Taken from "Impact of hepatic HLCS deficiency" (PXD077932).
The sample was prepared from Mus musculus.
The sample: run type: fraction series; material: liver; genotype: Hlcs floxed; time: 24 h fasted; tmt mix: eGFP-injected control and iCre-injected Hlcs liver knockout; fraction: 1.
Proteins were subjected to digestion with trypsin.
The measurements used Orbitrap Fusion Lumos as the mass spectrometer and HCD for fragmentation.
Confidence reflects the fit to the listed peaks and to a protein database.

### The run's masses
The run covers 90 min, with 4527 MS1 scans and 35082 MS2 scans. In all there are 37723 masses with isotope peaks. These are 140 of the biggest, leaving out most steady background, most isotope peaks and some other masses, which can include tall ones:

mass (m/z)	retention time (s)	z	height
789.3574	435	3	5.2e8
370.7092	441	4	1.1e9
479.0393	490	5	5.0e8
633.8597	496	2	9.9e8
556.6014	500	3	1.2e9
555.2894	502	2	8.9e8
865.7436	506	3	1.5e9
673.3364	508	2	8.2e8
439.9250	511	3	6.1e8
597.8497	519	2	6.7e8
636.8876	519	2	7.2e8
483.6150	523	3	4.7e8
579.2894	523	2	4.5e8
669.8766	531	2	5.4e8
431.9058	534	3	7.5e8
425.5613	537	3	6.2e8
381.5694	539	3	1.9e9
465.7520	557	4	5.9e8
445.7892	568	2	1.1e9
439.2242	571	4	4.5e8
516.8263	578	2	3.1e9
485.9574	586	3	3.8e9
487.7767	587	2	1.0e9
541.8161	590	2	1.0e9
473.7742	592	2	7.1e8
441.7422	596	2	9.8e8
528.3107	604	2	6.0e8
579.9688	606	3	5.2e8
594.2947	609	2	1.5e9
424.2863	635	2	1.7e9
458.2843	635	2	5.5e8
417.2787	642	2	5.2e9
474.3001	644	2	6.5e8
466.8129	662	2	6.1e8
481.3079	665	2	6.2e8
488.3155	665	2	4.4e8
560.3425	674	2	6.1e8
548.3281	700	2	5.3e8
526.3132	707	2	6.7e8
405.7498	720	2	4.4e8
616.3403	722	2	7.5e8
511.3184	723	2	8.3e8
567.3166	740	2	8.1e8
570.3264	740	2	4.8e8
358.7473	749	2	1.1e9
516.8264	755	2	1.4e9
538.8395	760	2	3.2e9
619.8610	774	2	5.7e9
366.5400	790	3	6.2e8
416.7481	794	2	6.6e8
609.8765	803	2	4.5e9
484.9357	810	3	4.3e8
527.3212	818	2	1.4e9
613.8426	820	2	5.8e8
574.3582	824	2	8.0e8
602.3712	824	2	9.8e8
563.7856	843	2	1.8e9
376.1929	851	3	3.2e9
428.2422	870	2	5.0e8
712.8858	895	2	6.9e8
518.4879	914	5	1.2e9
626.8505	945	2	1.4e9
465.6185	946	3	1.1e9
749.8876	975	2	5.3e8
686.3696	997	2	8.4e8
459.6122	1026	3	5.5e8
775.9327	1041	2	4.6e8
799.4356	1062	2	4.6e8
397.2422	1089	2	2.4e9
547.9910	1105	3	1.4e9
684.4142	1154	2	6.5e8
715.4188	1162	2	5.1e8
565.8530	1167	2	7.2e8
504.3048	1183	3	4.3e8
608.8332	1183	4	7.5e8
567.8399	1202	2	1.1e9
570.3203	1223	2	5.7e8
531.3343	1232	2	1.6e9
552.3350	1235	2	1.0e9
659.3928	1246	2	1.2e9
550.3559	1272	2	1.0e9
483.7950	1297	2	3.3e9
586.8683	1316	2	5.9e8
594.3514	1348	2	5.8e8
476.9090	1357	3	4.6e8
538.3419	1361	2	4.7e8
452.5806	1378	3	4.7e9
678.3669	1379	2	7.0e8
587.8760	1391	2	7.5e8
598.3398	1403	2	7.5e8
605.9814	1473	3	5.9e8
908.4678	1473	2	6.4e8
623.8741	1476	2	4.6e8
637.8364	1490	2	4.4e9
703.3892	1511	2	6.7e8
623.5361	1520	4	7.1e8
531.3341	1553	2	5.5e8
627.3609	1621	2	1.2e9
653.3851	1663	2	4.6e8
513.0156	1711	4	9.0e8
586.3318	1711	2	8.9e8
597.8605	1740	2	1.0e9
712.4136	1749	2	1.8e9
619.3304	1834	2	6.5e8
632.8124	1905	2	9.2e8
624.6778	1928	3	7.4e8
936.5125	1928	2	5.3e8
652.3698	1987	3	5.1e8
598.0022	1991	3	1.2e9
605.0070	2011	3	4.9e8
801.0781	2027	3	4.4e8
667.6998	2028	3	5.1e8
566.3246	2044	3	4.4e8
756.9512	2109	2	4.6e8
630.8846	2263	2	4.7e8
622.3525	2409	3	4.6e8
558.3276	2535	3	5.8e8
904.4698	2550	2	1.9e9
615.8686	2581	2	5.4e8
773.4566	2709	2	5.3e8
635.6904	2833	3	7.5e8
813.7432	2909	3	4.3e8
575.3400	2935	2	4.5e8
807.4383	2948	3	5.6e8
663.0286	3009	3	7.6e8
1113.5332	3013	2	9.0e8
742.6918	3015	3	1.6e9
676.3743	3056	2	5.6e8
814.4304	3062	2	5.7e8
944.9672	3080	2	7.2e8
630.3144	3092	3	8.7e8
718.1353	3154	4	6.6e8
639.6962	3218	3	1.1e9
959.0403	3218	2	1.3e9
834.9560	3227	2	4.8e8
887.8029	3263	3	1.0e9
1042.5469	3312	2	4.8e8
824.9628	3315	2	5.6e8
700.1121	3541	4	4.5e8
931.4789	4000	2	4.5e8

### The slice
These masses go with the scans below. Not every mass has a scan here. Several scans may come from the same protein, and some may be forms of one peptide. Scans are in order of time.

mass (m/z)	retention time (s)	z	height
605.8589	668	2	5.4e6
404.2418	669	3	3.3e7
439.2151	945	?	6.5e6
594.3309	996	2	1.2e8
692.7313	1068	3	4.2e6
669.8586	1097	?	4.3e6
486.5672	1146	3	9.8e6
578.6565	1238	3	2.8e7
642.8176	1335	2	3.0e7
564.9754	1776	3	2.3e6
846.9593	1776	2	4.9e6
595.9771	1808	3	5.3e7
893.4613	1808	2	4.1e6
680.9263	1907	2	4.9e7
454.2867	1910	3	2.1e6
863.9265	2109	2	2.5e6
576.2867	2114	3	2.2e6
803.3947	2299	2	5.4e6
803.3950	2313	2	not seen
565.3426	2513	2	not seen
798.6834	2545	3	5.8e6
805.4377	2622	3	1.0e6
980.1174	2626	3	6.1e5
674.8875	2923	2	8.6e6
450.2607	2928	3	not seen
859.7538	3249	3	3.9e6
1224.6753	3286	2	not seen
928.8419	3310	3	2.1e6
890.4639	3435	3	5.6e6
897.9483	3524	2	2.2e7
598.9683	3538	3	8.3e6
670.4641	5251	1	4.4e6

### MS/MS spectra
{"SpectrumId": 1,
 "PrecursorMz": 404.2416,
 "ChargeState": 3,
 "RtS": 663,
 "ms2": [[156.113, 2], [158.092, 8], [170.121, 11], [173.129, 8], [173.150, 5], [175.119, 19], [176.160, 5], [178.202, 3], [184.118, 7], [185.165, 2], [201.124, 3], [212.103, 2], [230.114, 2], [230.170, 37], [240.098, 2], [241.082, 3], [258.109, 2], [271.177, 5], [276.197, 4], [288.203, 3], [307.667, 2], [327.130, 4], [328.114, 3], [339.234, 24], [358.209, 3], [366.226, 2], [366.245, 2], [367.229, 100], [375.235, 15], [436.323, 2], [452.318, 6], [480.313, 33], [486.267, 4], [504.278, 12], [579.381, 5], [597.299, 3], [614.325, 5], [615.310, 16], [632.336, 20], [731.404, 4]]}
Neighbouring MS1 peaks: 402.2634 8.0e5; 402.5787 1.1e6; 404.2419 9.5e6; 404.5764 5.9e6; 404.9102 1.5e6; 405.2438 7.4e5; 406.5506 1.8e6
Identified fragments:
* 175.119 = y1
* 288.203 = y2
* 375.235 = y3
* 504.278 = y4
* 632.336 = y5
* 731.404 = y6
* 367.229 = b1
* 184.118 = b1++
* 480.313 = b2
* 579.381 = b3
* 158.092 = y1-NH3
* 271.177 = y2-NH3
* 358.209 = y3-NH3
* 486.267 = y4-H2O
* 614.325 = y5-H2O
* 615.310 = y5-NH3
* 307.667 = y5-H2O++
* 339.234 = a1
* 452.318 = a2
* 173.129 = SL-CO internal
* 201.124 = SL internal
* 230.114 = QE-CO internal
* 240.098 = QE-H2O internal
* 258.109 = QE internal
* 230.170 = intact tag
Sequence: [TMT6plex]-HLVQESLR
ID confidence: 99%
Could also be: none close
Source protein: Urocanate hydratase (Uroc1, Q8VC12)

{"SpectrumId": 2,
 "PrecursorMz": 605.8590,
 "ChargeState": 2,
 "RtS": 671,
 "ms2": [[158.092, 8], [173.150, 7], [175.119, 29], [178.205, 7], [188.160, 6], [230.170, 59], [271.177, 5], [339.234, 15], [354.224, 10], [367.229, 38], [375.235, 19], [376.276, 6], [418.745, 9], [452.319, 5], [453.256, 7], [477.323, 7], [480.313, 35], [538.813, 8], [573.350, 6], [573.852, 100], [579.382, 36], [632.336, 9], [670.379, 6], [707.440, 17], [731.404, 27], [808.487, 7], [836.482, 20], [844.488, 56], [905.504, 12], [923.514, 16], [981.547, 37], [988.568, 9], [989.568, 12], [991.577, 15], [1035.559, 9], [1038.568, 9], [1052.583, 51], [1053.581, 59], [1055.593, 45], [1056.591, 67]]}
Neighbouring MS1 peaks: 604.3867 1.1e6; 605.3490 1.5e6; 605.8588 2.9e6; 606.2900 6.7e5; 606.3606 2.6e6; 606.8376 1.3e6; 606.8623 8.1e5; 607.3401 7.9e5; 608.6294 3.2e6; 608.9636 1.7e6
Same neutral mass as scan 1, at another charge and at about the same time. The peaks in common include scan 1's b1, b2, b3, y1, y3, y5 and y6.
Identified fragments:
* 175.119 = y1
* 375.235 = y3
* 632.336 = y5
* 731.404 = y6
* 844.488 = y7
* 367.229 = b1
* 480.313 = b2
* 579.382 = b3
* 707.440 = b4
* 354.224 = b4++
* 836.482 = b5
* 418.745 = b5++
* 923.514 = b6
* 158.092 = y1-NH3
* 271.177 = y2-NH3
* 905.504 = b6-H2O
* 453.256 = b6-H2O++
* 339.234 = a1
* 452.319 = a2
* 808.487 = a5
* 230.170 = intact tag
Sequence: [TMT6plex]-HLVQESLR
ID confidence: 99%
Could also be: none close
Source protein: Urocanate hydratase (Uroc1, Q8VC12)

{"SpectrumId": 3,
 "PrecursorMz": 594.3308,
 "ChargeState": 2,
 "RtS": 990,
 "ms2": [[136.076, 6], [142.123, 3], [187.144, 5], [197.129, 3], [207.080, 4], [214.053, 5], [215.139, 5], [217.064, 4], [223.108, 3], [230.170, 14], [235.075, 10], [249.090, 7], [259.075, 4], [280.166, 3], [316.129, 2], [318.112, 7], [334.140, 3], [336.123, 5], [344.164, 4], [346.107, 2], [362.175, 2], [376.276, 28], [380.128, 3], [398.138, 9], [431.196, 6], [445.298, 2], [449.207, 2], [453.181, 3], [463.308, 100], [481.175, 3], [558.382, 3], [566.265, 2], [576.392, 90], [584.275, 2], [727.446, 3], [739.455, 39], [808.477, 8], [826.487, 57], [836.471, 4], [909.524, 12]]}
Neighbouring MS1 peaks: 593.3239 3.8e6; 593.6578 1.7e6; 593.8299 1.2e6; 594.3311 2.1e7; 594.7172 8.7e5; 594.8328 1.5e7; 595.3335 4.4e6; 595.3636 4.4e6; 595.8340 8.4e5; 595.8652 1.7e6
Identified fragments:
* 376.276 = y1
* 463.308 = y2
* 576.392 = y3
* 739.455 = y4
* 826.487 = y5
* 215.139 = b2
* 362.175 = b3
* 449.207 = b4
* 445.298 = y2-H2O
* 558.382 = y3-H2O
* 808.477 = y5-H2O
* 909.524 = y6-CH4SO
* 197.129 = b2-H2O
* 344.164 = b3-H2O
* 431.196 = b4-H2O
* 187.144 = a2
* 207.080 = M[Oxidation]S-CO internal
* 217.064 = M[Oxidation]S-H2O internal
* 235.075 = M[Oxidation]S internal
* 249.090 = TM[Oxidation] internal
* 318.112 = TM[Oxidation]S-H2O internal
* 336.123 = TM[Oxidation]S internal
* 380.128 = M[Oxidation]SY-H2O internal
* 398.138 = M[Oxidation]SY internal
* 136.076 = imm Y
* 230.170 = intact tag
Sequence: LTM[Oxidation]SYLSK[TMT6plex]
ID confidence: 99%
Could also be: none close
Source protein: Urocanate hydratase (Uroc1, Q8VC12)

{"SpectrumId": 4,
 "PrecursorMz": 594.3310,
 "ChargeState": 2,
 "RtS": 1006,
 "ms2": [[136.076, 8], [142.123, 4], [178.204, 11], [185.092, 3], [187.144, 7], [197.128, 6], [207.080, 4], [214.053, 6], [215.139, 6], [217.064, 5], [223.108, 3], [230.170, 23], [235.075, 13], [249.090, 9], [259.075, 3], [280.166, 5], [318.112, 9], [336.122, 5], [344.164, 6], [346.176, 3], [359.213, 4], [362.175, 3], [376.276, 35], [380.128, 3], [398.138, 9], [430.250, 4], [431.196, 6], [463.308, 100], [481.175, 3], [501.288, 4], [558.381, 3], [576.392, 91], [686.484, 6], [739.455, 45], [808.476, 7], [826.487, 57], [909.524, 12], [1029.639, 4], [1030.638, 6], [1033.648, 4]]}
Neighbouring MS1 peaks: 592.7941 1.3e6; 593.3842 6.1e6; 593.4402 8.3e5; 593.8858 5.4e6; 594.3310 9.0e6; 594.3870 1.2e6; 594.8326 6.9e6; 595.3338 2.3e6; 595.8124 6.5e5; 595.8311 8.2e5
The same precursor as scan 3 and at about the same time. The peaks in common include that scan's b2, b3, y1, y2, y3, y4 and y5.
Identified fragments:
* 376.276 = y1
* 463.308 = y2
* 576.392 = y3
* 739.455 = y4
* 826.487 = y5
* 215.139 = b2
* 362.175 = b3
* 558.381 = y3-H2O
* 808.476 = y5-H2O
* 909.524 = y6-CH4SO
* 197.128 = b2-H2O
* 344.164 = b3-H2O
* 431.196 = b4-H2O
* 187.144 = a2
* 207.080 = M[Oxidation]S-CO internal
* 217.064 = M[Oxidation]S-H2O internal
* 235.075 = M[Oxidation]S internal
* 249.090 = TM[Oxidation] internal
* 318.112 = TM[Oxidation]S-H2O internal
* 336.122 = TM[Oxidation]S internal
* 380.128 = M[Oxidation]SY-H2O internal
* 398.138 = M[Oxidation]SY internal
* 136.076 = imm Y
* 230.170 = intact tag
Sequence: LTM[Oxidation]SYLSK[TMT6plex]
ID confidence: 99%
Could also be: none close
Source protein: Urocanate hydratase (Uroc1, Q8VC12)

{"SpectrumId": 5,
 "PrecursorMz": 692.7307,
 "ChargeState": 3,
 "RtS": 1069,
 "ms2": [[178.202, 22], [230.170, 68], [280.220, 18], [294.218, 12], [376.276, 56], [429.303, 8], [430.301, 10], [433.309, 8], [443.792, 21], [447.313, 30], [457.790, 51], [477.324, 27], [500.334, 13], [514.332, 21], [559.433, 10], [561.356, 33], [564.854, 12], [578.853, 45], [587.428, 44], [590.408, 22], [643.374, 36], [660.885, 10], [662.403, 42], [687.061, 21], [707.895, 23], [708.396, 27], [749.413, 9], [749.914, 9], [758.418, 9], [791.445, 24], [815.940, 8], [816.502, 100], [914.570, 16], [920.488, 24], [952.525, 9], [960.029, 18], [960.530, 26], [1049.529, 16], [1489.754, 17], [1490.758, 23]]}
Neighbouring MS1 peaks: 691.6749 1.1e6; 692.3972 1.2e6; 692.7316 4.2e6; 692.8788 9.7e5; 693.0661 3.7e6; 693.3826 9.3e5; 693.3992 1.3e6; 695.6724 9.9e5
Identified fragments:
* 376.276 = y1
* 447.313 = y2
* 561.356 = y3
* 662.403 = y4
* 791.445 = y5
* 920.488 = y6
* 1049.529 = y7
* 1489.754 = y11
* 587.428 = b1
* 294.218 = b1++
* 914.570 = b4
* 457.790 = b4++
* 514.332 = b5++
* 578.853 = b6++
* 643.374 = b7++
* 707.895 = b8++
* 758.418 = b9++
* 429.303 = y2-H2O
* 749.413 = b9-H2O++
* 559.433 = a1
* 687.061 = p-NH3+++
* 230.170 = intact tag
* 708.396 = b8++ iso1
* 749.914 = b9-H2O++ iso1
* 1490.758 = y11 iso1
Sequence: [TMT6plex]-K[TMT6plex]PTELEEETNAK[TMT6plex]
ID confidence: 99%
Could also be: none close
Source protein: Golgb1 protein (Golgb1, B2RWW2)

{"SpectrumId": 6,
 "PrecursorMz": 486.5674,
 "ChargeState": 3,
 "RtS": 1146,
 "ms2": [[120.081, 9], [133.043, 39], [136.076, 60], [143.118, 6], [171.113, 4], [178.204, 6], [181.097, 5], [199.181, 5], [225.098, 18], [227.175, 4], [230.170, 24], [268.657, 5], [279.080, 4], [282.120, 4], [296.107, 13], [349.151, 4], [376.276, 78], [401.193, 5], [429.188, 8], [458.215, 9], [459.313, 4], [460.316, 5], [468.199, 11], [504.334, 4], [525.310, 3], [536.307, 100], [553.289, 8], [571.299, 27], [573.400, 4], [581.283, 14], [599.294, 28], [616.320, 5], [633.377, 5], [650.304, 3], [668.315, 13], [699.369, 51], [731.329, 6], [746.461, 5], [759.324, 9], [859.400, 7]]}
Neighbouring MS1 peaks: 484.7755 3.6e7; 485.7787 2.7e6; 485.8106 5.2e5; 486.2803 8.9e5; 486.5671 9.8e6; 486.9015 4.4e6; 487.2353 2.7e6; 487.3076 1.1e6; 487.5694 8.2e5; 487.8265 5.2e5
Identified fragments:
* 376.276 = y1
* 536.307 = y2
* 268.657 = y2++
* 699.369 = y3
* 859.400 = y4
* 225.098 = b2
* 282.120 = b3
* 429.188 = b4
* 599.294 = b6
* 759.324 = b7
* 468.199 = b5-H2O
* 581.283 = b6-H2O
* 401.193 = a4
* 571.299 = a6
* 731.329 = a7
* 143.118 = GL-CO internal
* 171.113 = GL internal
* 349.151 = SGFG internal
* 120.081 = imm F
* 133.043 = imm C(cam)
* 136.076 = imm Y
* 230.170 = intact tag
Sequence: HSGFGLC[Carbamidomethyl]YC[Carbamidomethyl]K[TMT6plex]
ID confidence: 99%
Could also be: none close
Source protein: Flavin-containing monooxygenase 1 (Fmo1, P50285)

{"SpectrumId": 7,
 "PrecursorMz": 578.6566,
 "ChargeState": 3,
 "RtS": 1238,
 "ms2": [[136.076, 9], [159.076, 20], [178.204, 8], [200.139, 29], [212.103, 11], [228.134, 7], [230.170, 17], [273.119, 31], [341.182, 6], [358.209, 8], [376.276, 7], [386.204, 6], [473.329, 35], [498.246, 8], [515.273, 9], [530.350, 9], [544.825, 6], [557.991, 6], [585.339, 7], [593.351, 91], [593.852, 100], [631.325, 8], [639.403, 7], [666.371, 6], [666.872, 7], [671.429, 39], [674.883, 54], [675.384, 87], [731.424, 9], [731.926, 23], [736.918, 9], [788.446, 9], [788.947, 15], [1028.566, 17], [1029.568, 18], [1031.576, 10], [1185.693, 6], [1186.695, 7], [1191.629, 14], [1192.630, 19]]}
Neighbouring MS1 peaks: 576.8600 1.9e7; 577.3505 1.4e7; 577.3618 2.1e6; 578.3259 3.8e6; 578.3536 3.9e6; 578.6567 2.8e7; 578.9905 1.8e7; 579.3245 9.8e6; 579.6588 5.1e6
Identified fragments:
* 376.276 = y1
* 473.329 = y2
* 671.429 = y4
* 544.825 = y7++
* 1185.693 = y8
* 593.351 = y8++
* 674.883 = y9++
* 731.424 = y10++
* 788.446 = y11++
* 159.076 = b2
* 273.119 = b3
* 386.204 = b4
* 631.325 = b11++
* 666.371 = y9-NH3++
* 358.209 = a4
* 200.139 = NI-CO internal
* 212.103 = PN internal
* 228.134 = NI internal
* 515.273 = PNFR internal
* 136.076 = imm Y
* 230.170 = intact tag
* 593.852 = y8++ iso1
* 666.872 = y9-NH3++ iso1
* 675.384 = y9++ iso1
* 788.947 = y11++ iso1
* 1186.695 = y8 iso1
Sequence: SANIYPNFRPTPK[TMT6plex]
ID confidence: 99%
Could also be: none close
Source protein: NADH dehydrogenase [ubiquinone] 1 beta subcomplex subunit 4 (Ndufb4, Q9CQC7)

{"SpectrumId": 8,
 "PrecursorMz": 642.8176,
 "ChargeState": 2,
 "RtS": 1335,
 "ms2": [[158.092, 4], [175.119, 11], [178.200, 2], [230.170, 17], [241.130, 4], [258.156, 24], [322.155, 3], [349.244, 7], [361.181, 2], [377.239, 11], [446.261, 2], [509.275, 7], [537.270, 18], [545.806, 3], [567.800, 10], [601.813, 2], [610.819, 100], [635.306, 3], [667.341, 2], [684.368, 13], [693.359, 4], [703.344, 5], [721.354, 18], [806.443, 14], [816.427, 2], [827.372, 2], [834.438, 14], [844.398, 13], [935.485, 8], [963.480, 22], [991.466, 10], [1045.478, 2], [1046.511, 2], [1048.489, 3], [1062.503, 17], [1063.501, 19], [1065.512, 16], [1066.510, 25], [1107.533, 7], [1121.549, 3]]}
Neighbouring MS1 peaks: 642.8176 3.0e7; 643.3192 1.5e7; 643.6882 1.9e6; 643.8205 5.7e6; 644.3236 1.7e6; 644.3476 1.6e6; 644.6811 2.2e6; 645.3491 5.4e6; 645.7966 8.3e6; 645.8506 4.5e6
Identified fragments:
* 175.119 = y1
* 322.155 = y2
* 377.239 = b1
* 537.270 = b2
* 721.354 = b4
* 834.438 = b5
* 963.480 = b6
* 158.092 = y1-NH3
* 258.156 = y2-CH4SO
* 684.368 = y6-CH4SO
* 844.398 = y7-CH4SO
* 703.344 = b4-H2O
* 816.427 = b5-H2O
* 1046.511 = b7-CH4SO
* 349.244 = a1
* 509.275 = a2
* 693.359 = a4
* 806.443 = a5
* 935.485 = a6
* 610.819 = p-CH4SO++
* 230.170 = intact tag
Sequence: [TMT6plex]-FC[Carbamidomethyl]PSIEM[Oxidation]R
ID confidence: 99%
Could also be: none close
Source protein: Urocanate hydratase (Uroc1, Q8VC12)

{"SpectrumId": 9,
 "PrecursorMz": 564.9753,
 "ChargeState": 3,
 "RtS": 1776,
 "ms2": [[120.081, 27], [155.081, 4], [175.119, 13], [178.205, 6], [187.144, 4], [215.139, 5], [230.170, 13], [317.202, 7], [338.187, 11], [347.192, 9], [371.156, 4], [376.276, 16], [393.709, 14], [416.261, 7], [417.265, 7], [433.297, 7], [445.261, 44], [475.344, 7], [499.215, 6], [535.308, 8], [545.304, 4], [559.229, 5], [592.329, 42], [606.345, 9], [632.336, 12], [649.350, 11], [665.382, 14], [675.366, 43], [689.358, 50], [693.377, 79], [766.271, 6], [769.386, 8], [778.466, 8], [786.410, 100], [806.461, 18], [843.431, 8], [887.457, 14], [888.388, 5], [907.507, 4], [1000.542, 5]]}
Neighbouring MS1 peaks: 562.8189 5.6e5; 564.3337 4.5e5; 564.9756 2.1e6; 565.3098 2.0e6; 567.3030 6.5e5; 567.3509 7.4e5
Identified fragments:
* 175.119 = y1
* 416.261 = y3
* 545.304 = y4
* 632.336 = y5
* 689.358 = y6
* 786.410 = y7
* 393.709 = y7++
* 887.457 = y8
* 1000.542 = y9
* 317.202 = b1
* 445.261 = b2
* 592.329 = b3
* 693.377 = b4
* 806.461 = b5
* 907.507 = b6
* 769.386 = y7-NH3
* 675.366 = b4-H2O
* 417.265 = a2
* 665.382 = a4
* 778.466 = a5
* 155.081 = PG internal
* 187.144 = TI-CO internal
* 215.139 = TI internal
* 371.156 = PGSE internal
* 499.215 = PGSEQ internal
* 120.081 = imm F
* 230.170 = intact tag
Sequence: [TMT6plex]-SQFTITPGSEQIR
ID confidence: 99%
Could also be: none close
Source protein: Aconitate hydratase, mitochondrial (Aco2, Q99KI0)

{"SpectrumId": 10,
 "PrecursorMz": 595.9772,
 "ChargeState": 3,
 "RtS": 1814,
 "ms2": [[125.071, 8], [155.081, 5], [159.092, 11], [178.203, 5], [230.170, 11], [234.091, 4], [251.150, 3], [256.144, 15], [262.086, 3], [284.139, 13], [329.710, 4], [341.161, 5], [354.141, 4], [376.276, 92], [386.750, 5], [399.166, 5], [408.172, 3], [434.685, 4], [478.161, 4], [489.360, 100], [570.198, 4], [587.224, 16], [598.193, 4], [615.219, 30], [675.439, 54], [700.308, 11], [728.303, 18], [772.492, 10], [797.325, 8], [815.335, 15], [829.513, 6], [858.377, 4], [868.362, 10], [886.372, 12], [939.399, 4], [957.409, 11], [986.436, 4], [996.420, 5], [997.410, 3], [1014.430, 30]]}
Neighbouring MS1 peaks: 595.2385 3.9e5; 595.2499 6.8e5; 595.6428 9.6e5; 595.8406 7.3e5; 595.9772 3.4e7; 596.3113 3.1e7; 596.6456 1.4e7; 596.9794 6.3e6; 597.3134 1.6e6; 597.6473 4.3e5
Identified fragments:
* 376.276 = y1
* 489.360 = y2
* 675.439 = y3
* 772.492 = y4
* 386.750 = y4++
* 829.513 = y5
* 262.086 = b2
* 478.161 = b4
* 615.219 = b5
* 728.303 = b6
* 815.335 = b7
* 408.172 = b7++
* 886.372 = b8
* 957.409 = b9
* 1014.430 = b10
* 329.710 = y3-NH3++
* 797.325 = b7-H2O
* 399.166 = b7-H2O++
* 868.362 = b8-H2O
* 434.685 = b8-H2O++
* 939.399 = b9-H2O
* 996.420 = b10-H2O
* 234.091 = a2
* 587.224 = a5
* 700.308 = a6
* 858.377 = a8
* 986.436 = a10
* 155.081 = GP internal
* 251.150 = HI internal
* 256.144 = PW-CO internal
* 284.139 = PW internal
* 341.161 = GPW internal
* 354.141 = TDH internal
* 159.092 = imm W
* 230.170 = intact tag
Sequence: C[Carbamidomethyl]TTDHISAAGPWLK[TMT6plex]
ID confidence: 99%
Could also be: none close
Source protein: Aconitate hydratase, mitochondrial (Aco2, Q99KI0)

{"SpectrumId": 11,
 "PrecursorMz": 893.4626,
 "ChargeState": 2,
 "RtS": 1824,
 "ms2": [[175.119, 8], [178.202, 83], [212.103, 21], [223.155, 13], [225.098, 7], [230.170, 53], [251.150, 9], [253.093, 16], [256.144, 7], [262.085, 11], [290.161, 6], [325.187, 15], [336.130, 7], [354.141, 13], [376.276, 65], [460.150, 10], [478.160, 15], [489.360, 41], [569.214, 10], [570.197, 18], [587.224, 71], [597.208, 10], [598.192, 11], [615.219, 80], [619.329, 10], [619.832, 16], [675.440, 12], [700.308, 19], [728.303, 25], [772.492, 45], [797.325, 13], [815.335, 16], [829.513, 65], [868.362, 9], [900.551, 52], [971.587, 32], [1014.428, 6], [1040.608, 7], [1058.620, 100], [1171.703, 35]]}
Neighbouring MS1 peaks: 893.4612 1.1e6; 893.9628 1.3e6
Same neutral mass as scan 10, in a different charge state and at about the same time. Recurring here: scan 10's b6, b7, b10, y1, y2, y3, y4 and y5.
Identified fragments:
* 376.276 = y1
* 489.360 = y2
* 675.440 = y3
* 772.492 = y4
* 829.513 = y5
* 900.551 = y6
* 971.587 = y7
* 1058.620 = y8
* 1171.703 = y9
* 262.085 = b2
* 478.160 = b4
* 615.219 = b5
* 728.303 = b6
* 815.335 = b7
* 1014.428 = b10
* 1040.608 = y8-H2O
* 460.150 = b4-H2O
* 597.208 = b5-H2O
* 797.325 = b7-H2O
* 868.362 = b8-H2O
* 587.224 = a5
* 700.308 = a6
* 223.155 = HI-CO internal
* 225.098 = DH-CO internal
* 251.150 = HI internal
* 253.093 = DH internal
* 336.130 = TDH-H2O internal
* 354.141 = TDH internal
* 230.170 = intact tag
Sequence: C[Carbamidomethyl]TTDHISAAGPWLK[TMT6plex]
ID confidence: 99%
Could also be: none close
Source protein: Aconitate hydratase, mitochondrial (Aco2, Q99KI0)

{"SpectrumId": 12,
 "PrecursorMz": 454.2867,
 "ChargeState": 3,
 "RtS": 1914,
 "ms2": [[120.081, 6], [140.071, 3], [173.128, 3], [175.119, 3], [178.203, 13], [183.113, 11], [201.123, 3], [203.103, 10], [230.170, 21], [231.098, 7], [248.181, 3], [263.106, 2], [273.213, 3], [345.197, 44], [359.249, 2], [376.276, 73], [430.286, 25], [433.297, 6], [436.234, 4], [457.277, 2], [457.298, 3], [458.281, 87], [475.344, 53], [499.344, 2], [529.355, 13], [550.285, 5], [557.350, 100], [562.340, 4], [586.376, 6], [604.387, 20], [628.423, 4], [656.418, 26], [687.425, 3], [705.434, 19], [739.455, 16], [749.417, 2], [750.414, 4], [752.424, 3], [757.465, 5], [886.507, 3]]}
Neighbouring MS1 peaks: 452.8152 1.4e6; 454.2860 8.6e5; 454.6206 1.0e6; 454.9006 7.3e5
Identified fragments:
* 376.276 = y1
* 475.344 = y2
* 604.387 = y3
* 705.434 = y4
* 345.197 = b1
* 458.281 = b2
* 557.350 = b3
* 656.418 = b4
* 757.465 = b5
* 886.507 = b6
* 359.249 = y1-NH3
* 586.376 = y3-H2O
* 687.425 = y4-H2O
* 739.455 = b5-H2O
* 430.286 = a2
* 529.355 = a3
* 628.423 = a4
* 173.128 = VT-CO internal
* 183.113 = VT-H2O internal
* 201.123 = VT internal
* 203.103 = TE-CO internal
* 231.098 = TE internal
* 230.170 = intact tag
Sequence: [TMT6plex]-DIVVTEVK[TMT6plex]
ID confidence: 99%
Could also be: none close
Source protein: Molybdenum cofactor biosynthesis protein 1 (Mocs1, Q5RKZ7)

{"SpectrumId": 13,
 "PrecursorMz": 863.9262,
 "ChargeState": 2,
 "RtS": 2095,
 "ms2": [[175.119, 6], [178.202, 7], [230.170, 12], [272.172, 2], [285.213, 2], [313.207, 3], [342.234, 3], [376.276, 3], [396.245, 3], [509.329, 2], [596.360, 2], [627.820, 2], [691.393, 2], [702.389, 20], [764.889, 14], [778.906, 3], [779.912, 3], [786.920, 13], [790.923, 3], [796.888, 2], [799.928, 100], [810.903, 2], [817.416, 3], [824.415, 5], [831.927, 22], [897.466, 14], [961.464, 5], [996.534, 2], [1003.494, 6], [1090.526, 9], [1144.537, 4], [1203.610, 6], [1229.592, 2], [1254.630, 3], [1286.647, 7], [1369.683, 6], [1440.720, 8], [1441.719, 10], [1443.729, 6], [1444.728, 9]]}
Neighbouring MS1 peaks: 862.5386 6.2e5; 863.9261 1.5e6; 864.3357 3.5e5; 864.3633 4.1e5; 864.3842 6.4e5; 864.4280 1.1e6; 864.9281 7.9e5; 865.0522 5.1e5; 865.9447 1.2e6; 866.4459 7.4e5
Identified fragments:
* 175.119 = y1
* 702.389 = y7
* 817.416 = y8
* 1003.494 = y9
* 1090.526 = y10
* 1203.610 = y11
* 1286.647 = y12-CH4SO
* 961.464 = b6-CH4SO
* 831.927 = p-CH4SO++
* 230.170 = intact tag
Sequence: [TMT6plex]-M[Oxidation]M[Oxidation]LSWDVSNGVAR
ID confidence: 99%
Could also be: none close
Source protein: Urocanate hydratase (Uroc1, Q8VC12)

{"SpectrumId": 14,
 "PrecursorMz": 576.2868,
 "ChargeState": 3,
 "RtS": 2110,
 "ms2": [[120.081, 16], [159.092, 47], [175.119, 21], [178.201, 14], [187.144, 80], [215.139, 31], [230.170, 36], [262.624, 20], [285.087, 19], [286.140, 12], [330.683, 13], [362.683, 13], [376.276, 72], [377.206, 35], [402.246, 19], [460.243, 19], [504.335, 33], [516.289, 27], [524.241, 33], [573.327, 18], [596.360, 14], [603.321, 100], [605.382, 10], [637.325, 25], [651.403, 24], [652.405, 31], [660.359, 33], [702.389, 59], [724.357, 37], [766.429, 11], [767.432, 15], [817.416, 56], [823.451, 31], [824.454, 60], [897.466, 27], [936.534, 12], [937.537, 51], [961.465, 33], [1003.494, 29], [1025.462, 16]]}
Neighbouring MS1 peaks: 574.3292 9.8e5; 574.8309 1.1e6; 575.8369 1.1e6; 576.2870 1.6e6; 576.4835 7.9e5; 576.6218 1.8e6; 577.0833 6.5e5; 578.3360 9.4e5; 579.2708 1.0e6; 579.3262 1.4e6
Same neutral mass as scan 13, in a different charge state and at about the same time. Recurring here: that scan's y1, y7, y8 and y9.
Identified fragments:
* 175.119 = y1
* 402.246 = y4
* 516.289 = y5
* 603.321 = y6
* 702.389 = y7
* 817.416 = y8
* 1003.494 = y9
* 377.206 = b1
* 524.241 = b2
* 637.325 = b3
* 724.357 = b4
* 1025.462 = b6
* 460.243 = b2-CH4SO
* 573.327 = b3-CH4SO
* 660.359 = b4-CH4SO
* 961.465 = b6-CH4SO
* 159.092 = imm W
* 230.170 = intact tag
Sequence: [TMT6plex]-M[Oxidation]M[Oxidation]LSWDVSNGVAR
ID confidence: 99%
Could also be: none close
Source protein: Urocanate hydratase (Uroc1, Q8VC12)

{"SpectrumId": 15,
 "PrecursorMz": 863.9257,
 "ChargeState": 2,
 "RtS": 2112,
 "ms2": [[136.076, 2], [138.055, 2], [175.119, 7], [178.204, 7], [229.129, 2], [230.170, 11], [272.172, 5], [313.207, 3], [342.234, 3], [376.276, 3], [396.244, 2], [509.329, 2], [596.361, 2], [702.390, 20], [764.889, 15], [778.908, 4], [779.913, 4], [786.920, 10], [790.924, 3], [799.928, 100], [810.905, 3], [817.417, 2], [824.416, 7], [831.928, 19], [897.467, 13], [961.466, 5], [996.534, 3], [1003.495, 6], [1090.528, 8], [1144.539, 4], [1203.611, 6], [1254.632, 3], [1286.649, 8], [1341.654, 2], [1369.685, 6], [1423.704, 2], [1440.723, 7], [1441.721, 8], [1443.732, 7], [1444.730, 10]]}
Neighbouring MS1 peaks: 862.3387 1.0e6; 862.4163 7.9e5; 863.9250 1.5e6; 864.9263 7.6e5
The same precursor as scan 13 and at about the same time. Shared peaks include scan 13's y1, y7, y8, y9, y10 and y11.
Identified fragments:
* 175.119 = y1
* 702.390 = y7
* 817.417 = y8
* 1003.495 = y9
* 1090.528 = y10
* 1203.611 = y11
* 229.129 = y2-NH3
* 1286.649 = y12-CH4SO
* 961.466 = b6-CH4SO
* 831.928 = p-CH4SO++
* 230.170 = intact tag
Sequence: [TMT6plex]-M[Oxidation]M[Oxidation]LSWDVSNGVAR
ID confidence: 99%
Could also be: none close
Source protein: Urocanate hydratase (Uroc1, Q8VC12)

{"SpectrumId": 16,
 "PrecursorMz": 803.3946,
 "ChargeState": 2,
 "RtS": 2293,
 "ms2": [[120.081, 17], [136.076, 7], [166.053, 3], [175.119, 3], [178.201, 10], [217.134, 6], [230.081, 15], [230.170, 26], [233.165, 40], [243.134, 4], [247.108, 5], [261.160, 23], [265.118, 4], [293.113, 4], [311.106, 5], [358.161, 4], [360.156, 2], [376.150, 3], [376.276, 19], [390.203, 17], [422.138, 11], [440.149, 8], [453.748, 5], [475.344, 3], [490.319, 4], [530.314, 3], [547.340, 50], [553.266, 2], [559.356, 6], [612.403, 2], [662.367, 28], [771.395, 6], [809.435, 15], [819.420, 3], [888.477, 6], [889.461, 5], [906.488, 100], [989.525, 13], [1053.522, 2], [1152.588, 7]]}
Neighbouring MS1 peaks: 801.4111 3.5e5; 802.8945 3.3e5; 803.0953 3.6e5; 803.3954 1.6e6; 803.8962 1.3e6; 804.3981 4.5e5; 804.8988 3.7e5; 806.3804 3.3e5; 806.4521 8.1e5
Identified fragments:
* 376.276 = y1
* 490.319 = y2
* 547.340 = y3
* 662.367 = y4
* 809.435 = y5
* 906.488 = y6
* 453.748 = y6++
* 1053.522 = y7
* 261.160 = b2
* 390.203 = b3
* 553.266 = b4
* 530.314 = y3-NH3
* 888.477 = y6-H2O
* 889.461 = y6-NH3
* 989.525 = y7-CH4SO
* 1152.588 = y8-CH4SO
* 233.165 = a2
* 771.395 = p-CH4SO++
* 243.134 = IE internal
* 265.118 = EY-CO internal
* 293.113 = EY internal
* 311.106 = YM[Oxidation] internal
* 360.156 = PFD internal
* 422.138 = EYM[Oxidation]-H2O internal
* 440.149 = EYM[Oxidation] internal
* 120.081 = imm F
* 136.076 = imm Y
* 230.170 = intact tag
Sequence: FIEYM[Oxidation]PFDGNK[TMT6plex]
ID confidence: 99%
Could also be: none close
Source protein: Molybdenum cofactor biosynthesis protein 1 (Mocs1, Q5RKZ7)

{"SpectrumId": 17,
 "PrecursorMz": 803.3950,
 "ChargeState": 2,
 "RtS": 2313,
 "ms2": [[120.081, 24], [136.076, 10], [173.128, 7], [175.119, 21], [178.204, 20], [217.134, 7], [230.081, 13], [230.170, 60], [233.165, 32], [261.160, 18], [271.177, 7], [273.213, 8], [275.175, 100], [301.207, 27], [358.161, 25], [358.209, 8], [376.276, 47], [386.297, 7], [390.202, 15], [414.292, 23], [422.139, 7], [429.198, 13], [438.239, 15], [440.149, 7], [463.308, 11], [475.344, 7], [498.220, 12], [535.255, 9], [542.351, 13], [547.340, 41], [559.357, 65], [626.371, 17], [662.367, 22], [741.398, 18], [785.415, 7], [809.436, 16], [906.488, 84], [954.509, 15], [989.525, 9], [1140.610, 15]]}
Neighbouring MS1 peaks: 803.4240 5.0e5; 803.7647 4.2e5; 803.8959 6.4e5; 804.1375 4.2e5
The same precursor as scan 16 and at about the same time. The peaks in common include that scan's b2, b3, y1, y3, y4, y5 and y6.
Identified fragments:
* 376.276 = y1
* 547.340 = y3
* 662.367 = y4
* 809.436 = y5
* 906.488 = y6
* 261.160 = b2
* 390.202 = b3
* 989.525 = y7-CH4SO
* 535.255 = b4-H2O
* 233.165 = a2
* 422.139 = EYM[Oxidation]-H2O internal
* 440.149 = EYM[Oxidation] internal
* 120.081 = imm F
* 136.076 = imm Y
* 230.170 = intact tag
Sequence: FIEYM[Oxidation]PFDGNK[TMT6plex]
ID confidence: 99%
Could also be: none close
Source protein: Molybdenum cofactor biosynthesis protein 1 (Mocs1, Q5RKZ7)

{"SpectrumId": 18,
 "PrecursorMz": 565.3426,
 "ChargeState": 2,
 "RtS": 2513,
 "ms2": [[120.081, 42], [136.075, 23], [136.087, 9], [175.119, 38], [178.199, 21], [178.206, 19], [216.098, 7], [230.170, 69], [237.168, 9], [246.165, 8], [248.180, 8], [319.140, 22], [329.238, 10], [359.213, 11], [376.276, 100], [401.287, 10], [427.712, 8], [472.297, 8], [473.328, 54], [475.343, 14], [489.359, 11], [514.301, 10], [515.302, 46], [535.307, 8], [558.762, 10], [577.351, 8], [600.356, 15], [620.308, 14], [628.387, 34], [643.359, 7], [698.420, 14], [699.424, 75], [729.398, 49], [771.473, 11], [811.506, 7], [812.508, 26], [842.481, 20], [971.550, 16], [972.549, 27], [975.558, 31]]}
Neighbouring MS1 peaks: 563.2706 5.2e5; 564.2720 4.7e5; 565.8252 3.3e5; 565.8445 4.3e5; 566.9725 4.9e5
Identified fragments:
* 175.119 = y1
* 401.287 = y3
* 771.473 = y6
* 359.213 = b1
* 472.297 = b2
* 600.356 = b3
* 729.398 = b4
* 842.481 = b5
* 230.170 = intact tag
Sequence: [TMT6plex]-ELQELLR
ID confidence: 98%
Could also be: none close
Source protein: Golgb1 protein (Golgb1, B2RWW2)

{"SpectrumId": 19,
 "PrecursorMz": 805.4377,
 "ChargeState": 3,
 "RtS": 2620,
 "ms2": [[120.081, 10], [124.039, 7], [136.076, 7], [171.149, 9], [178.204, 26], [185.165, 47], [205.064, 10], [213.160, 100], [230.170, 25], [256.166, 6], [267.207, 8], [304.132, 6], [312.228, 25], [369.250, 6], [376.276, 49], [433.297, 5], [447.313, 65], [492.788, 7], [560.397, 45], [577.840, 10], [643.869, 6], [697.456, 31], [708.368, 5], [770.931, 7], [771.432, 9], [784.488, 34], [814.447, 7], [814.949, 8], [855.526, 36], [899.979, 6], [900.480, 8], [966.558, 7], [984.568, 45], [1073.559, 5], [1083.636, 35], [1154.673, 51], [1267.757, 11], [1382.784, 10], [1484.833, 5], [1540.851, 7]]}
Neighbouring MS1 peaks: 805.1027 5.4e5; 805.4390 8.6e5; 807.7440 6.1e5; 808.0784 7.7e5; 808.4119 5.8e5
Identified fragments:
* 376.276 = y1
* 447.313 = y2
* 560.397 = y3
* 697.456 = y4
* 784.488 = y5
* 855.526 = y6
* 984.568 = y7
* 492.788 = y7++
* 1083.636 = y8
* 1154.673 = y9
* 577.840 = y9++
* 1267.757 = y10
* 1382.784 = y11
* 1540.851 = y13
* 770.931 = y13++
* 814.447 = y14++
* 899.979 = y16++
* 966.558 = y7-H2O
* 230.170 = intact tag
* 771.432 = y13++ iso1
* 814.949 = y14++ iso1
* 900.480 = y16++ iso1
Sequence: [TMT6plex]-VVGMGNSGTDIAVEASHLAK[TMT6plex]
ID confidence: 90%
Could also be: none close
Source protein: Flavin-containing monooxygenase 1 (Fmo1, P50285)

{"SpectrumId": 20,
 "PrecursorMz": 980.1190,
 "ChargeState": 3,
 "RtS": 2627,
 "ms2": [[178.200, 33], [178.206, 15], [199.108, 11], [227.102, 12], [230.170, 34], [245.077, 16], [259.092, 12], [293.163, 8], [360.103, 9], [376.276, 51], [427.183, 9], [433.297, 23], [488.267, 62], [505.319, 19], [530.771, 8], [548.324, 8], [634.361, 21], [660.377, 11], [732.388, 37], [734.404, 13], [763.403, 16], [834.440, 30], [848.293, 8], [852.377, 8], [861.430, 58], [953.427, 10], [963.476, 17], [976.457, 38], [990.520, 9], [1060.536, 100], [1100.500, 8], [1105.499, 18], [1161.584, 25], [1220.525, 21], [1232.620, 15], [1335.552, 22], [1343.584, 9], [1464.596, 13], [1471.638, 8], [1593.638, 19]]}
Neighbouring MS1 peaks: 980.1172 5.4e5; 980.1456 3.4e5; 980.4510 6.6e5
Identified fragments:
* 376.276 = y1
* 505.319 = y2
* 634.361 = y3
* 763.403 = y4
* 834.440 = y5
* 963.476 = y6
* 1060.536 = y7
* 530.771 = y7++
* 1161.584 = y8
* 1232.620 = y9
* 488.267 = b3
* 732.388 = b5
* 861.430 = b6
* 976.457 = b7
* 1105.499 = b8
* 1220.525 = b9
* 1335.552 = b10
* 1464.596 = b11
* 1593.638 = b12
* 199.108 = TP internal
* 227.102 = PE internal
* 245.077 = ED internal
* 259.092 = EE internal
* 360.103 = DED internal
* 427.183 = PEAE internal
* 230.170 = intact tag
Sequence: [TMT6plex]-GSNPFEDEDDEELATPEAEEEK[TMT6plex]
ID confidence: 99%
Could also be: none close
Source protein: Exocyst complex component 8 (Exoc8, Q6PGF7)

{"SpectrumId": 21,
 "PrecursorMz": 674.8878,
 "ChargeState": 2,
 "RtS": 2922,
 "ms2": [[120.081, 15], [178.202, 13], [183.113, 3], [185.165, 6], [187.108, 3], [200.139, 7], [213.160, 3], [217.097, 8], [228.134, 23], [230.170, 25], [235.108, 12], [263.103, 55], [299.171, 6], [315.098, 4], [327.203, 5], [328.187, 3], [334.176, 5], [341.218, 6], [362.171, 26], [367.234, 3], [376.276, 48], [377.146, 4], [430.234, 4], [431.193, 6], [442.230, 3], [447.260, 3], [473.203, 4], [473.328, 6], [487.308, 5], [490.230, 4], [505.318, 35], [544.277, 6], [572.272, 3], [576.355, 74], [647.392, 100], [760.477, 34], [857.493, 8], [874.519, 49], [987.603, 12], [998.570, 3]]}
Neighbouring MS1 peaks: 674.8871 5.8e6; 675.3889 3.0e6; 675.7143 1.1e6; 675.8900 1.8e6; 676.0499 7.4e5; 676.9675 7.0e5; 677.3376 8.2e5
Identified fragments:
* 376.276 = y1
* 505.318 = y2
* 576.355 = y3
* 647.392 = y4
* 760.477 = y5
* 874.519 = y6
* 987.603 = y7
* 263.103 = b2
* 362.171 = b3
* 487.308 = y2-H2O
* 857.493 = y6-NH3
* 572.272 = b5-NH3
* 235.108 = a2
* 334.176 = a3
* 185.165 = VI-CO internal
* 200.139 = IN-CO internal
* 213.160 = VI internal
* 228.134 = IN internal
* 299.171 = NLA internal
* 327.203 = VIN internal
* 328.187 = DVI internal
* 341.218 = INL internal
* 442.230 = DVIN internal
* 120.081 = imm F
* 230.170 = intact tag
Sequence: FDVINLAAEK[TMT6plex]
ID confidence: 99%
Could also be: none close
Source protein: 5'-AMP-activated protein kinase subunit gamma-1 (Prkag1, O54950) (or a close relative)

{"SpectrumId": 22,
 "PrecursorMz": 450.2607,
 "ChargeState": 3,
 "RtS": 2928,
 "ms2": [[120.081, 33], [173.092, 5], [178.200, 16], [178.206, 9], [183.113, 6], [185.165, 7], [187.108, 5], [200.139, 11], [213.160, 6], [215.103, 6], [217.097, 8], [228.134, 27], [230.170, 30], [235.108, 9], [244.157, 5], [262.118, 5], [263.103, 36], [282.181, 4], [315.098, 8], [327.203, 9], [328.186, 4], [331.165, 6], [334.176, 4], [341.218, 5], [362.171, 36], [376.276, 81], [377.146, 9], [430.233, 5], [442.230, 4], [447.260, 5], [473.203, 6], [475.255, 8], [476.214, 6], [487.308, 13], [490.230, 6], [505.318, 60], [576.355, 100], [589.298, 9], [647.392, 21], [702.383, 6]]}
The same neutral mass as scan 21, at another charge and at about the same time. Recurring here: scan 21's b2, b3, y1, y2, y3 and y4.
Identified fragments:
* 376.276 = y1
* 505.318 = y2
* 576.355 = y3
* 647.392 = y4
* 263.103 = b2
* 362.171 = b3
* 475.255 = b4
* 589.298 = b5
* 702.383 = b6
* 487.308 = y2-H2O
* 244.157 = y2-H2O++
* 235.108 = a2
* 334.176 = a3
* 447.260 = a4
* 185.165 = VI-CO internal
* 187.108 = DV-CO internal
* 200.139 = IN-CO internal
* 213.160 = VI internal
* 215.103 = DV internal
* 228.134 = IN internal
* 327.203 = VIN internal
* 328.186 = DVI internal
* 341.218 = INL internal
* 442.230 = DVIN internal
* 120.081 = imm F
* 230.170 = intact tag
Sequence: FDVINLAAEK[TMT6plex]
ID confidence: 99%
Could also be: none close
Source protein: 5'-AMP-activated protein kinase subunit gamma-1 (Prkag1, O54950) (or a close relative)

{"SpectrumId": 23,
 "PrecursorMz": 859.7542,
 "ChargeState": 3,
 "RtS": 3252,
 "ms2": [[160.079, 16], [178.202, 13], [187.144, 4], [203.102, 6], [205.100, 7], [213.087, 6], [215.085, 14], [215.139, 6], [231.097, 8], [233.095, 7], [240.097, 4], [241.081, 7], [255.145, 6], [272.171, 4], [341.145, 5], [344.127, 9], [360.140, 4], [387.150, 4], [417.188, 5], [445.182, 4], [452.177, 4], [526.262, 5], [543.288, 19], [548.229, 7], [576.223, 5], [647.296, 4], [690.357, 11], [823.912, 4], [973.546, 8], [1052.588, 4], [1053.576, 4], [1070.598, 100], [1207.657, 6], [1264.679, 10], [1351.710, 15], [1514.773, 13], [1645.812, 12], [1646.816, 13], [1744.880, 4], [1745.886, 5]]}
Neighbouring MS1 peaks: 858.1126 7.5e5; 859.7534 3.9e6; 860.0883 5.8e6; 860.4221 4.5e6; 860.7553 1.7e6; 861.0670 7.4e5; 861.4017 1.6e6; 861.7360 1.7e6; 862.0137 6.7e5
Identified fragments:
* 272.171 = y2
* 543.288 = y5
* 690.357 = y6
* 973.546 = y9
* 1070.598 = y10
* 1207.657 = y11
* 1264.679 = y12
* 1351.710 = y13
* 1514.773 = y14
* 1645.812 = y15
* 1744.880 = y16
* 233.095 = b2
* 255.145 = y2-NH3
* 526.262 = y5-NH3
* 1052.588 = y10-H2O
* 1053.576 = y10-NH3
* 215.085 = b2-H2O
* 344.127 = b3-H2O
* 205.100 = a2
* 187.144 = TL-CO internal
* 203.102 = TE-CO internal
* 213.087 = TE-H2O internal
* 215.139 = TL internal
* 231.097 = TE internal
* 360.140 = TEE internal
* 387.150 = EEQ internal
* 445.182 = YSGH internal
* 1646.816 = y15 iso1
* 1745.886 = y16 iso1
Sequence: MTEEQTLVMYSGHPLGLFPSSPR
ID confidence: 99%
Could also be: none close
Source protein: Urocanate hydratase (Uroc1, Q8VC12)

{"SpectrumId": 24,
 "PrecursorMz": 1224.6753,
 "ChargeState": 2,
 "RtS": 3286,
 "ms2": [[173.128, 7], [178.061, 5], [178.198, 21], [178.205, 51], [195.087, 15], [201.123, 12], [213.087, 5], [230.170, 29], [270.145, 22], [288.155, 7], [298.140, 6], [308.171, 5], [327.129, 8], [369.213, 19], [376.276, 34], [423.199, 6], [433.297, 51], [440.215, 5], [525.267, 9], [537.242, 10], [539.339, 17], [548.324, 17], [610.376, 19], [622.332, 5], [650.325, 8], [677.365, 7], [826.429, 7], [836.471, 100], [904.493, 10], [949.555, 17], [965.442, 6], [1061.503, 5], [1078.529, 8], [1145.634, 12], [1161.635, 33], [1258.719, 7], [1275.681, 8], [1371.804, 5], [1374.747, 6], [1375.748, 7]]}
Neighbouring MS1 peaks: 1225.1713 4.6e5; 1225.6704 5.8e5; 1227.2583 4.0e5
Identified fragments:
* 376.276 = y1
* 433.297 = y2
* 195.087 = b2
* 308.171 = b3
* 423.199 = b4
* 537.242 = b5
* 650.325 = b6
* 965.442 = b9
* 1078.529 = b10
* 1061.503 = b10-NH3
* 622.332 = a6
* 230.170 = intact tag
Sequence: GHLDNISNNLLIGAINIENGK[TMT6plex]
ID confidence: 90%
Could also be: none close
Source protein: Aconitate hydratase, mitochondrial (Aco2, Q99KI0)

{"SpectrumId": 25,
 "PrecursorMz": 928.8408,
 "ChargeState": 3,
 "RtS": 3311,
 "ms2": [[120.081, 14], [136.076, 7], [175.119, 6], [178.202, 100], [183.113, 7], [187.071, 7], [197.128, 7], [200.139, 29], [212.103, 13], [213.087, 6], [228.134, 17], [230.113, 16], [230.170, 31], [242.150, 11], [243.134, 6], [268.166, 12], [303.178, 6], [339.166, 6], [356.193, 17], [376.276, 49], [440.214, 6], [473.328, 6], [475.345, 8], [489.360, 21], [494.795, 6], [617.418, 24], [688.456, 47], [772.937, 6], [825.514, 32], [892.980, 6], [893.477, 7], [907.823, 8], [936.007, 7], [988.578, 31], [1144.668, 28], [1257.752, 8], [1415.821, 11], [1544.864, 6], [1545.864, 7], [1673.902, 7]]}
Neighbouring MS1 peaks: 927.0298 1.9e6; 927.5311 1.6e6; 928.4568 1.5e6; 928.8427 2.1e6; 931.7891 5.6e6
Identified fragments:
* 376.276 = y1
* 489.360 = y2
* 617.418 = y3
* 688.456 = y4
* 825.514 = y5
* 988.578 = y6
* 494.795 = y6++
* 1144.668 = y8
* 1257.752 = y9
* 1415.821 = y11
* 1544.864 = y12
* 772.937 = y12++
* 1673.902 = y13
* 228.134 = b2
* 356.193 = b3
* 892.980 = y14-NH3++
* 339.166 = b3-NH3
* 440.214 = b4-NH3
* 200.139 = a2
* 187.071 = EG internal
* 212.103 = QT-H2O internal
* 230.113 = QT internal
* 242.150 = LQ internal
* 136.076 = imm Y
* 230.170 = intact tag
* 893.477 = y14-NH3++ iso1
* 1545.864 = y12 iso1
Sequence: NLQTQLTALQEEGTLGVYHAQLK[TMT6plex]
ID confidence: 99%
Could also be: none close
Source protein: Golgb1 protein (Golgb1, B2RWW2)

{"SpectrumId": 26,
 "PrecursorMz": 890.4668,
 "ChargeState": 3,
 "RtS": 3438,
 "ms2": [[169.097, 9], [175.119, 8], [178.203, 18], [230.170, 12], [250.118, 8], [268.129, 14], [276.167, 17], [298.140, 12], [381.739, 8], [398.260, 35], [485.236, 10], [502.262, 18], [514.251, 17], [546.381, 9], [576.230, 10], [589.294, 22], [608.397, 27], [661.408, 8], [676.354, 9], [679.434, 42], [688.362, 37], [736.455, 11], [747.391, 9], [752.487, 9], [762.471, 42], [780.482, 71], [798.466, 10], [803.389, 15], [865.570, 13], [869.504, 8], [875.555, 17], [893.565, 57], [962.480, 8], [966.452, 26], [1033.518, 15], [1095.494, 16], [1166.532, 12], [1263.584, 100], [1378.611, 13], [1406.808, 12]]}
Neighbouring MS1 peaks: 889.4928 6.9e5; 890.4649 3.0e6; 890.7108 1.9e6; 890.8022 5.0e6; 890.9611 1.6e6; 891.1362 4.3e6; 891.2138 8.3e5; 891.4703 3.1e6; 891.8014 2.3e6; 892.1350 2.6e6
Identified fragments:
* 175.119 = y1
* 276.167 = y2
* 502.262 = y4
* 589.294 = y5
* 688.362 = y6
* 803.389 = y7
* 966.452 = y8
* 1095.494 = y9
* 1166.532 = y10
* 1263.584 = y11
* 1378.611 = y12
* 398.260 = b2
* 608.397 = b4
* 679.434 = b5
* 780.482 = b6
* 893.565 = b7
* 1406.808 = b12
* 485.236 = y4-NH3
* 762.471 = b6-H2O
* 875.555 = b7-H2O
* 752.487 = a6
* 865.570 = a7
* 169.097 = AP internal
* 298.140 = PAE internal
* 514.251 = PSTLD internal
* 576.230 = PAEYD internal
* 230.170 = intact tag
Sequence: [TMT6plex]-PAPLATLPSTLDPAEYDVSPETR
ID confidence: 99%
Could also be: none close
Source protein: NADH dehydrogenase [ubiquinone] 1 beta subcomplex subunit 4 (Ndufb4, Q9CQC7)

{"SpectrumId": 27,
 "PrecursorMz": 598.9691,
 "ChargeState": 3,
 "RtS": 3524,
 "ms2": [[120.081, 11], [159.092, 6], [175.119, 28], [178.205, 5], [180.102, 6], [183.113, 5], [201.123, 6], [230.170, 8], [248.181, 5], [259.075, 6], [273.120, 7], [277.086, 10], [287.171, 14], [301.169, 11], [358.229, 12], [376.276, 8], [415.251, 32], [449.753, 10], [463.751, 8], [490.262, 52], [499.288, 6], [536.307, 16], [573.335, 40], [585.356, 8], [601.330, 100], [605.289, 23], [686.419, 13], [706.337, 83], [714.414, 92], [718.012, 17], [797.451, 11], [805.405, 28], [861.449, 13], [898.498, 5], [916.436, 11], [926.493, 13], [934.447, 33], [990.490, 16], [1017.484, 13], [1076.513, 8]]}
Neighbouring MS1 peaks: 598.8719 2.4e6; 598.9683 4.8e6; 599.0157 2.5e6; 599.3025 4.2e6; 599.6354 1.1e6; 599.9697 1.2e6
Identified fragments:
* 175.119 = y1
* 490.262 = y4
* 605.289 = y5
* 706.337 = y6
* 805.405 = y7
* 934.447 = y8
* 358.229 = b1
* 415.251 = b2
* 601.330 = b3
* 714.414 = b4
* 861.449 = b5
* 990.490 = b6
* 273.120 = y2-NH3
* 916.436 = y8-H2O
* 1017.484 = y9-CH4SO
* 797.451 = b5-CH4SO
* 926.493 = b6-CH4SO
* 573.335 = a3
* 686.419 = a4
* 183.113 = VT-H2O internal
* 201.123 = VT internal
* 259.075 = M[Oxidation]E-H2O internal
* 277.086 = M[Oxidation]E internal
* 159.092 = imm W
* 230.170 = intact tag
Sequence: [TMT6plex]-QGWLM[Oxidation]EVTDSLDR
ID confidence: 99%
Could also be: none close
Source protein: Urocanate hydratase (Uroc1, Q8VC12)

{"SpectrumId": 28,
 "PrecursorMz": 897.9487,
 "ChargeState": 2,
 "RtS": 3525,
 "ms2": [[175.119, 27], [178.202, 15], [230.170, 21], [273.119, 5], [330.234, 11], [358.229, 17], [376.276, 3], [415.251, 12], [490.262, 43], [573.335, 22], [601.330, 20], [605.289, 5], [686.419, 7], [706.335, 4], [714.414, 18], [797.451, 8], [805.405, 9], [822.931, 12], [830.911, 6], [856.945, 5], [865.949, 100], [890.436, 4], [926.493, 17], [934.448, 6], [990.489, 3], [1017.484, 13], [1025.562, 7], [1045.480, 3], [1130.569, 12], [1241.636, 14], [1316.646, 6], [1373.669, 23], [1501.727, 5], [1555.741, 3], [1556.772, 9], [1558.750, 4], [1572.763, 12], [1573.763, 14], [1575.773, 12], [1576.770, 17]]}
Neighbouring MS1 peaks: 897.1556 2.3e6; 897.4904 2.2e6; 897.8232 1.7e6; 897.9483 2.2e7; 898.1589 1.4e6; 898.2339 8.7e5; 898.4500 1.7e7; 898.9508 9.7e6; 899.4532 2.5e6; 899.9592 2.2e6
Same neutral mass as scan 27, at another charge and at about the same time. Recurring here: that scan's b4, b6, y1, y4, y5, y6, y7 and y8.
Identified fragments:
* 175.119 = y1
* 490.262 = y4
* 605.289 = y5
* 706.335 = y6
* 805.405 = y7
* 934.448 = y8
* 358.229 = b1
* 415.251 = b2
* 601.330 = b3
* 714.414 = b4
* 990.489 = b6
* 273.119 = y2-NH3
* 1017.484 = y9-CH4SO
* 1130.569 = y10-CH4SO
* 1316.646 = y11-CH4SO
* 1373.669 = y12-CH4SO
* 797.451 = b5-CH4SO
* 926.493 = b6-CH4SO
* 1025.562 = b7-CH4SO
* 1241.636 = b9-CH4SO
* 1556.772 = b12-CH4SO
* 330.234 = a1
* 573.335 = a3
* 686.419 = a4
* 865.949 = p-CH4SO++
* 230.170 = intact tag
Sequence: [TMT6plex]-QGWLM[Oxidation]EVTDSLDR
ID confidence: 99%
Could also be: none close
Source protein: Urocanate hydratase (Uroc1, Q8VC12)

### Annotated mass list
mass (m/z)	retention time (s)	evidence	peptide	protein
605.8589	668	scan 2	[TMT6plex]-HLVQESLR	Uroc1
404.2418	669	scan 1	[TMT6plex]-HLVQESLR	Uroc1
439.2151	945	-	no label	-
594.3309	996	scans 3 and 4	LTM[Oxidation]SYLSK[TMT6plex]	Uroc1
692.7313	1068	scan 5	[TMT6plex]-K[TMT6plex]PTELEEETNAK[TMT6plex]	Golgb1
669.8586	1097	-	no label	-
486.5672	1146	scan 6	HSGFGLC[Carbamidomethyl]YC[Carbamidomethyl]K[TMT6plex]	Fmo1
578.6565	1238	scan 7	SANIYPNFRPTPK[TMT6plex]	Ndufb4
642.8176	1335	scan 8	[TMT6plex]-FC[Carbamidomethyl]PSIEM[Oxidation]R	Uroc1
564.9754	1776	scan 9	[TMT6plex]-SQFTITPGSEQIR	Aco2
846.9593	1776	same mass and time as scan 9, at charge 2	[TMT6plex]-SQFTITPGSEQIR	Aco2
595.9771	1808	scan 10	C[Carbamidomethyl]TTDHISAAGPWLK[TMT6plex]	Aco2
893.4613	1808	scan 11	C[Carbamidomethyl]TTDHISAAGPWLK[TMT6plex]	Aco2
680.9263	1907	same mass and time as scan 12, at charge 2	[TMT6plex]-DIVVTEVK[TMT6plex]	Mocs1
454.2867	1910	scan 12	[TMT6plex]-DIVVTEVK[TMT6plex]	Mocs1
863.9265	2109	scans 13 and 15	[TMT6plex]-M[Oxidation]M[Oxidation]LSWDVSNGVAR	Uroc1
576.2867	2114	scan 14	[TMT6plex]-M[Oxidation]M[Oxidation]LSWDVSNGVAR	Uroc1
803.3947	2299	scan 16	FIEYM[Oxidation]PFDGNK[TMT6plex]	Mocs1
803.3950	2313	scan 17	FIEYM[Oxidation]PFDGNK[TMT6plex]	Mocs1
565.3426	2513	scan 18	[TMT6plex]-ELQELLR	Golgb1
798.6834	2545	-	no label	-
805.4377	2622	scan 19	[TMT6plex]-VVGMGNSGTDIAVEASHLAK[TMT6plex]	Fmo1
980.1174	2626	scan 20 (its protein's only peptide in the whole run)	[TMT6plex]-GSNPFEDEDDEELATPEAEEEK[TMT6plex]	Exoc8 (rests on one peptide)
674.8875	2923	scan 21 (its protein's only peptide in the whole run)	FDVINLAAEK[TMT6plex]	Prkag1 (or a close relative) (rests on one peptide)
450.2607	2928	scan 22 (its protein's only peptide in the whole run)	FDVINLAAEK[TMT6plex]	Prkag1 (or a close relative) (rests on one peptide)
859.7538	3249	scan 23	MTEEQTLVMYSGHPLGLFPSSPR	Uroc1
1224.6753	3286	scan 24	GHLDNISNNLLIGAINIENGK[TMT6plex]	Aco2
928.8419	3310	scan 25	NLQTQLTALQEEGTLGVYHAQLK[TMT6plex]	Golgb1
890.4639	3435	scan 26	[TMT6plex]-PAPLATLPSTLDPAEYDVSPETR	Ndufb4
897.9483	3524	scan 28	[TMT6plex]-QGWLM[Oxidation]EVTDSLDR	Uroc1
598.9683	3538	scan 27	[TMT6plex]-QGWLM[Oxidation]EVTDSLDR	Uroc1
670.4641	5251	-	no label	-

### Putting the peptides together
- Scans 1, 2, 3, 4, 8, 13, 14, 15, 23, 27 and 28: 6 peptides of Urocanate hydratase (Uroc1, Q8VC12). These scans cover residues 79-86, 140-170, 283-295, 377-384 and 621-633 of its 676 residues.
- Scans 5, 18 and 25: 3 peptides of Golgb1 protein (Golgb1, B2RWW2). These scans cover residues 1456-1467, 1997-2003 and 2594-2616 of its 3238 residues.
- Scans 6 and 19: 2 peptides of Flavin-containing monooxygenase 1 (Fmo1, P50285). These scans cover residues 189-208 and 417-426 of its 532 residues.
- Scans 7 and 26: 2 peptides of NADH dehydrogenase [ubiquinone] 1 beta subcomplex subunit 4 (Ndufb4, Q9CQC7). These scans cover residues 8-30 and 73-85 of its 129 residues.
- Scans 9, 10, 11 and 24: 3 peptides of Aconitate hydratase, mitochondrial (Aco2, Q99KI0). These scans cover residues 412-424, 592-605 and 608-628 of its 780 residues.
- Scans 12, 16 and 17: 2 peptides of Molybdenum cofactor biosynthesis protein 1 (Mocs1, Q5RKZ7). These scans cover residues 245-255 and 614-621 of its 636 residues.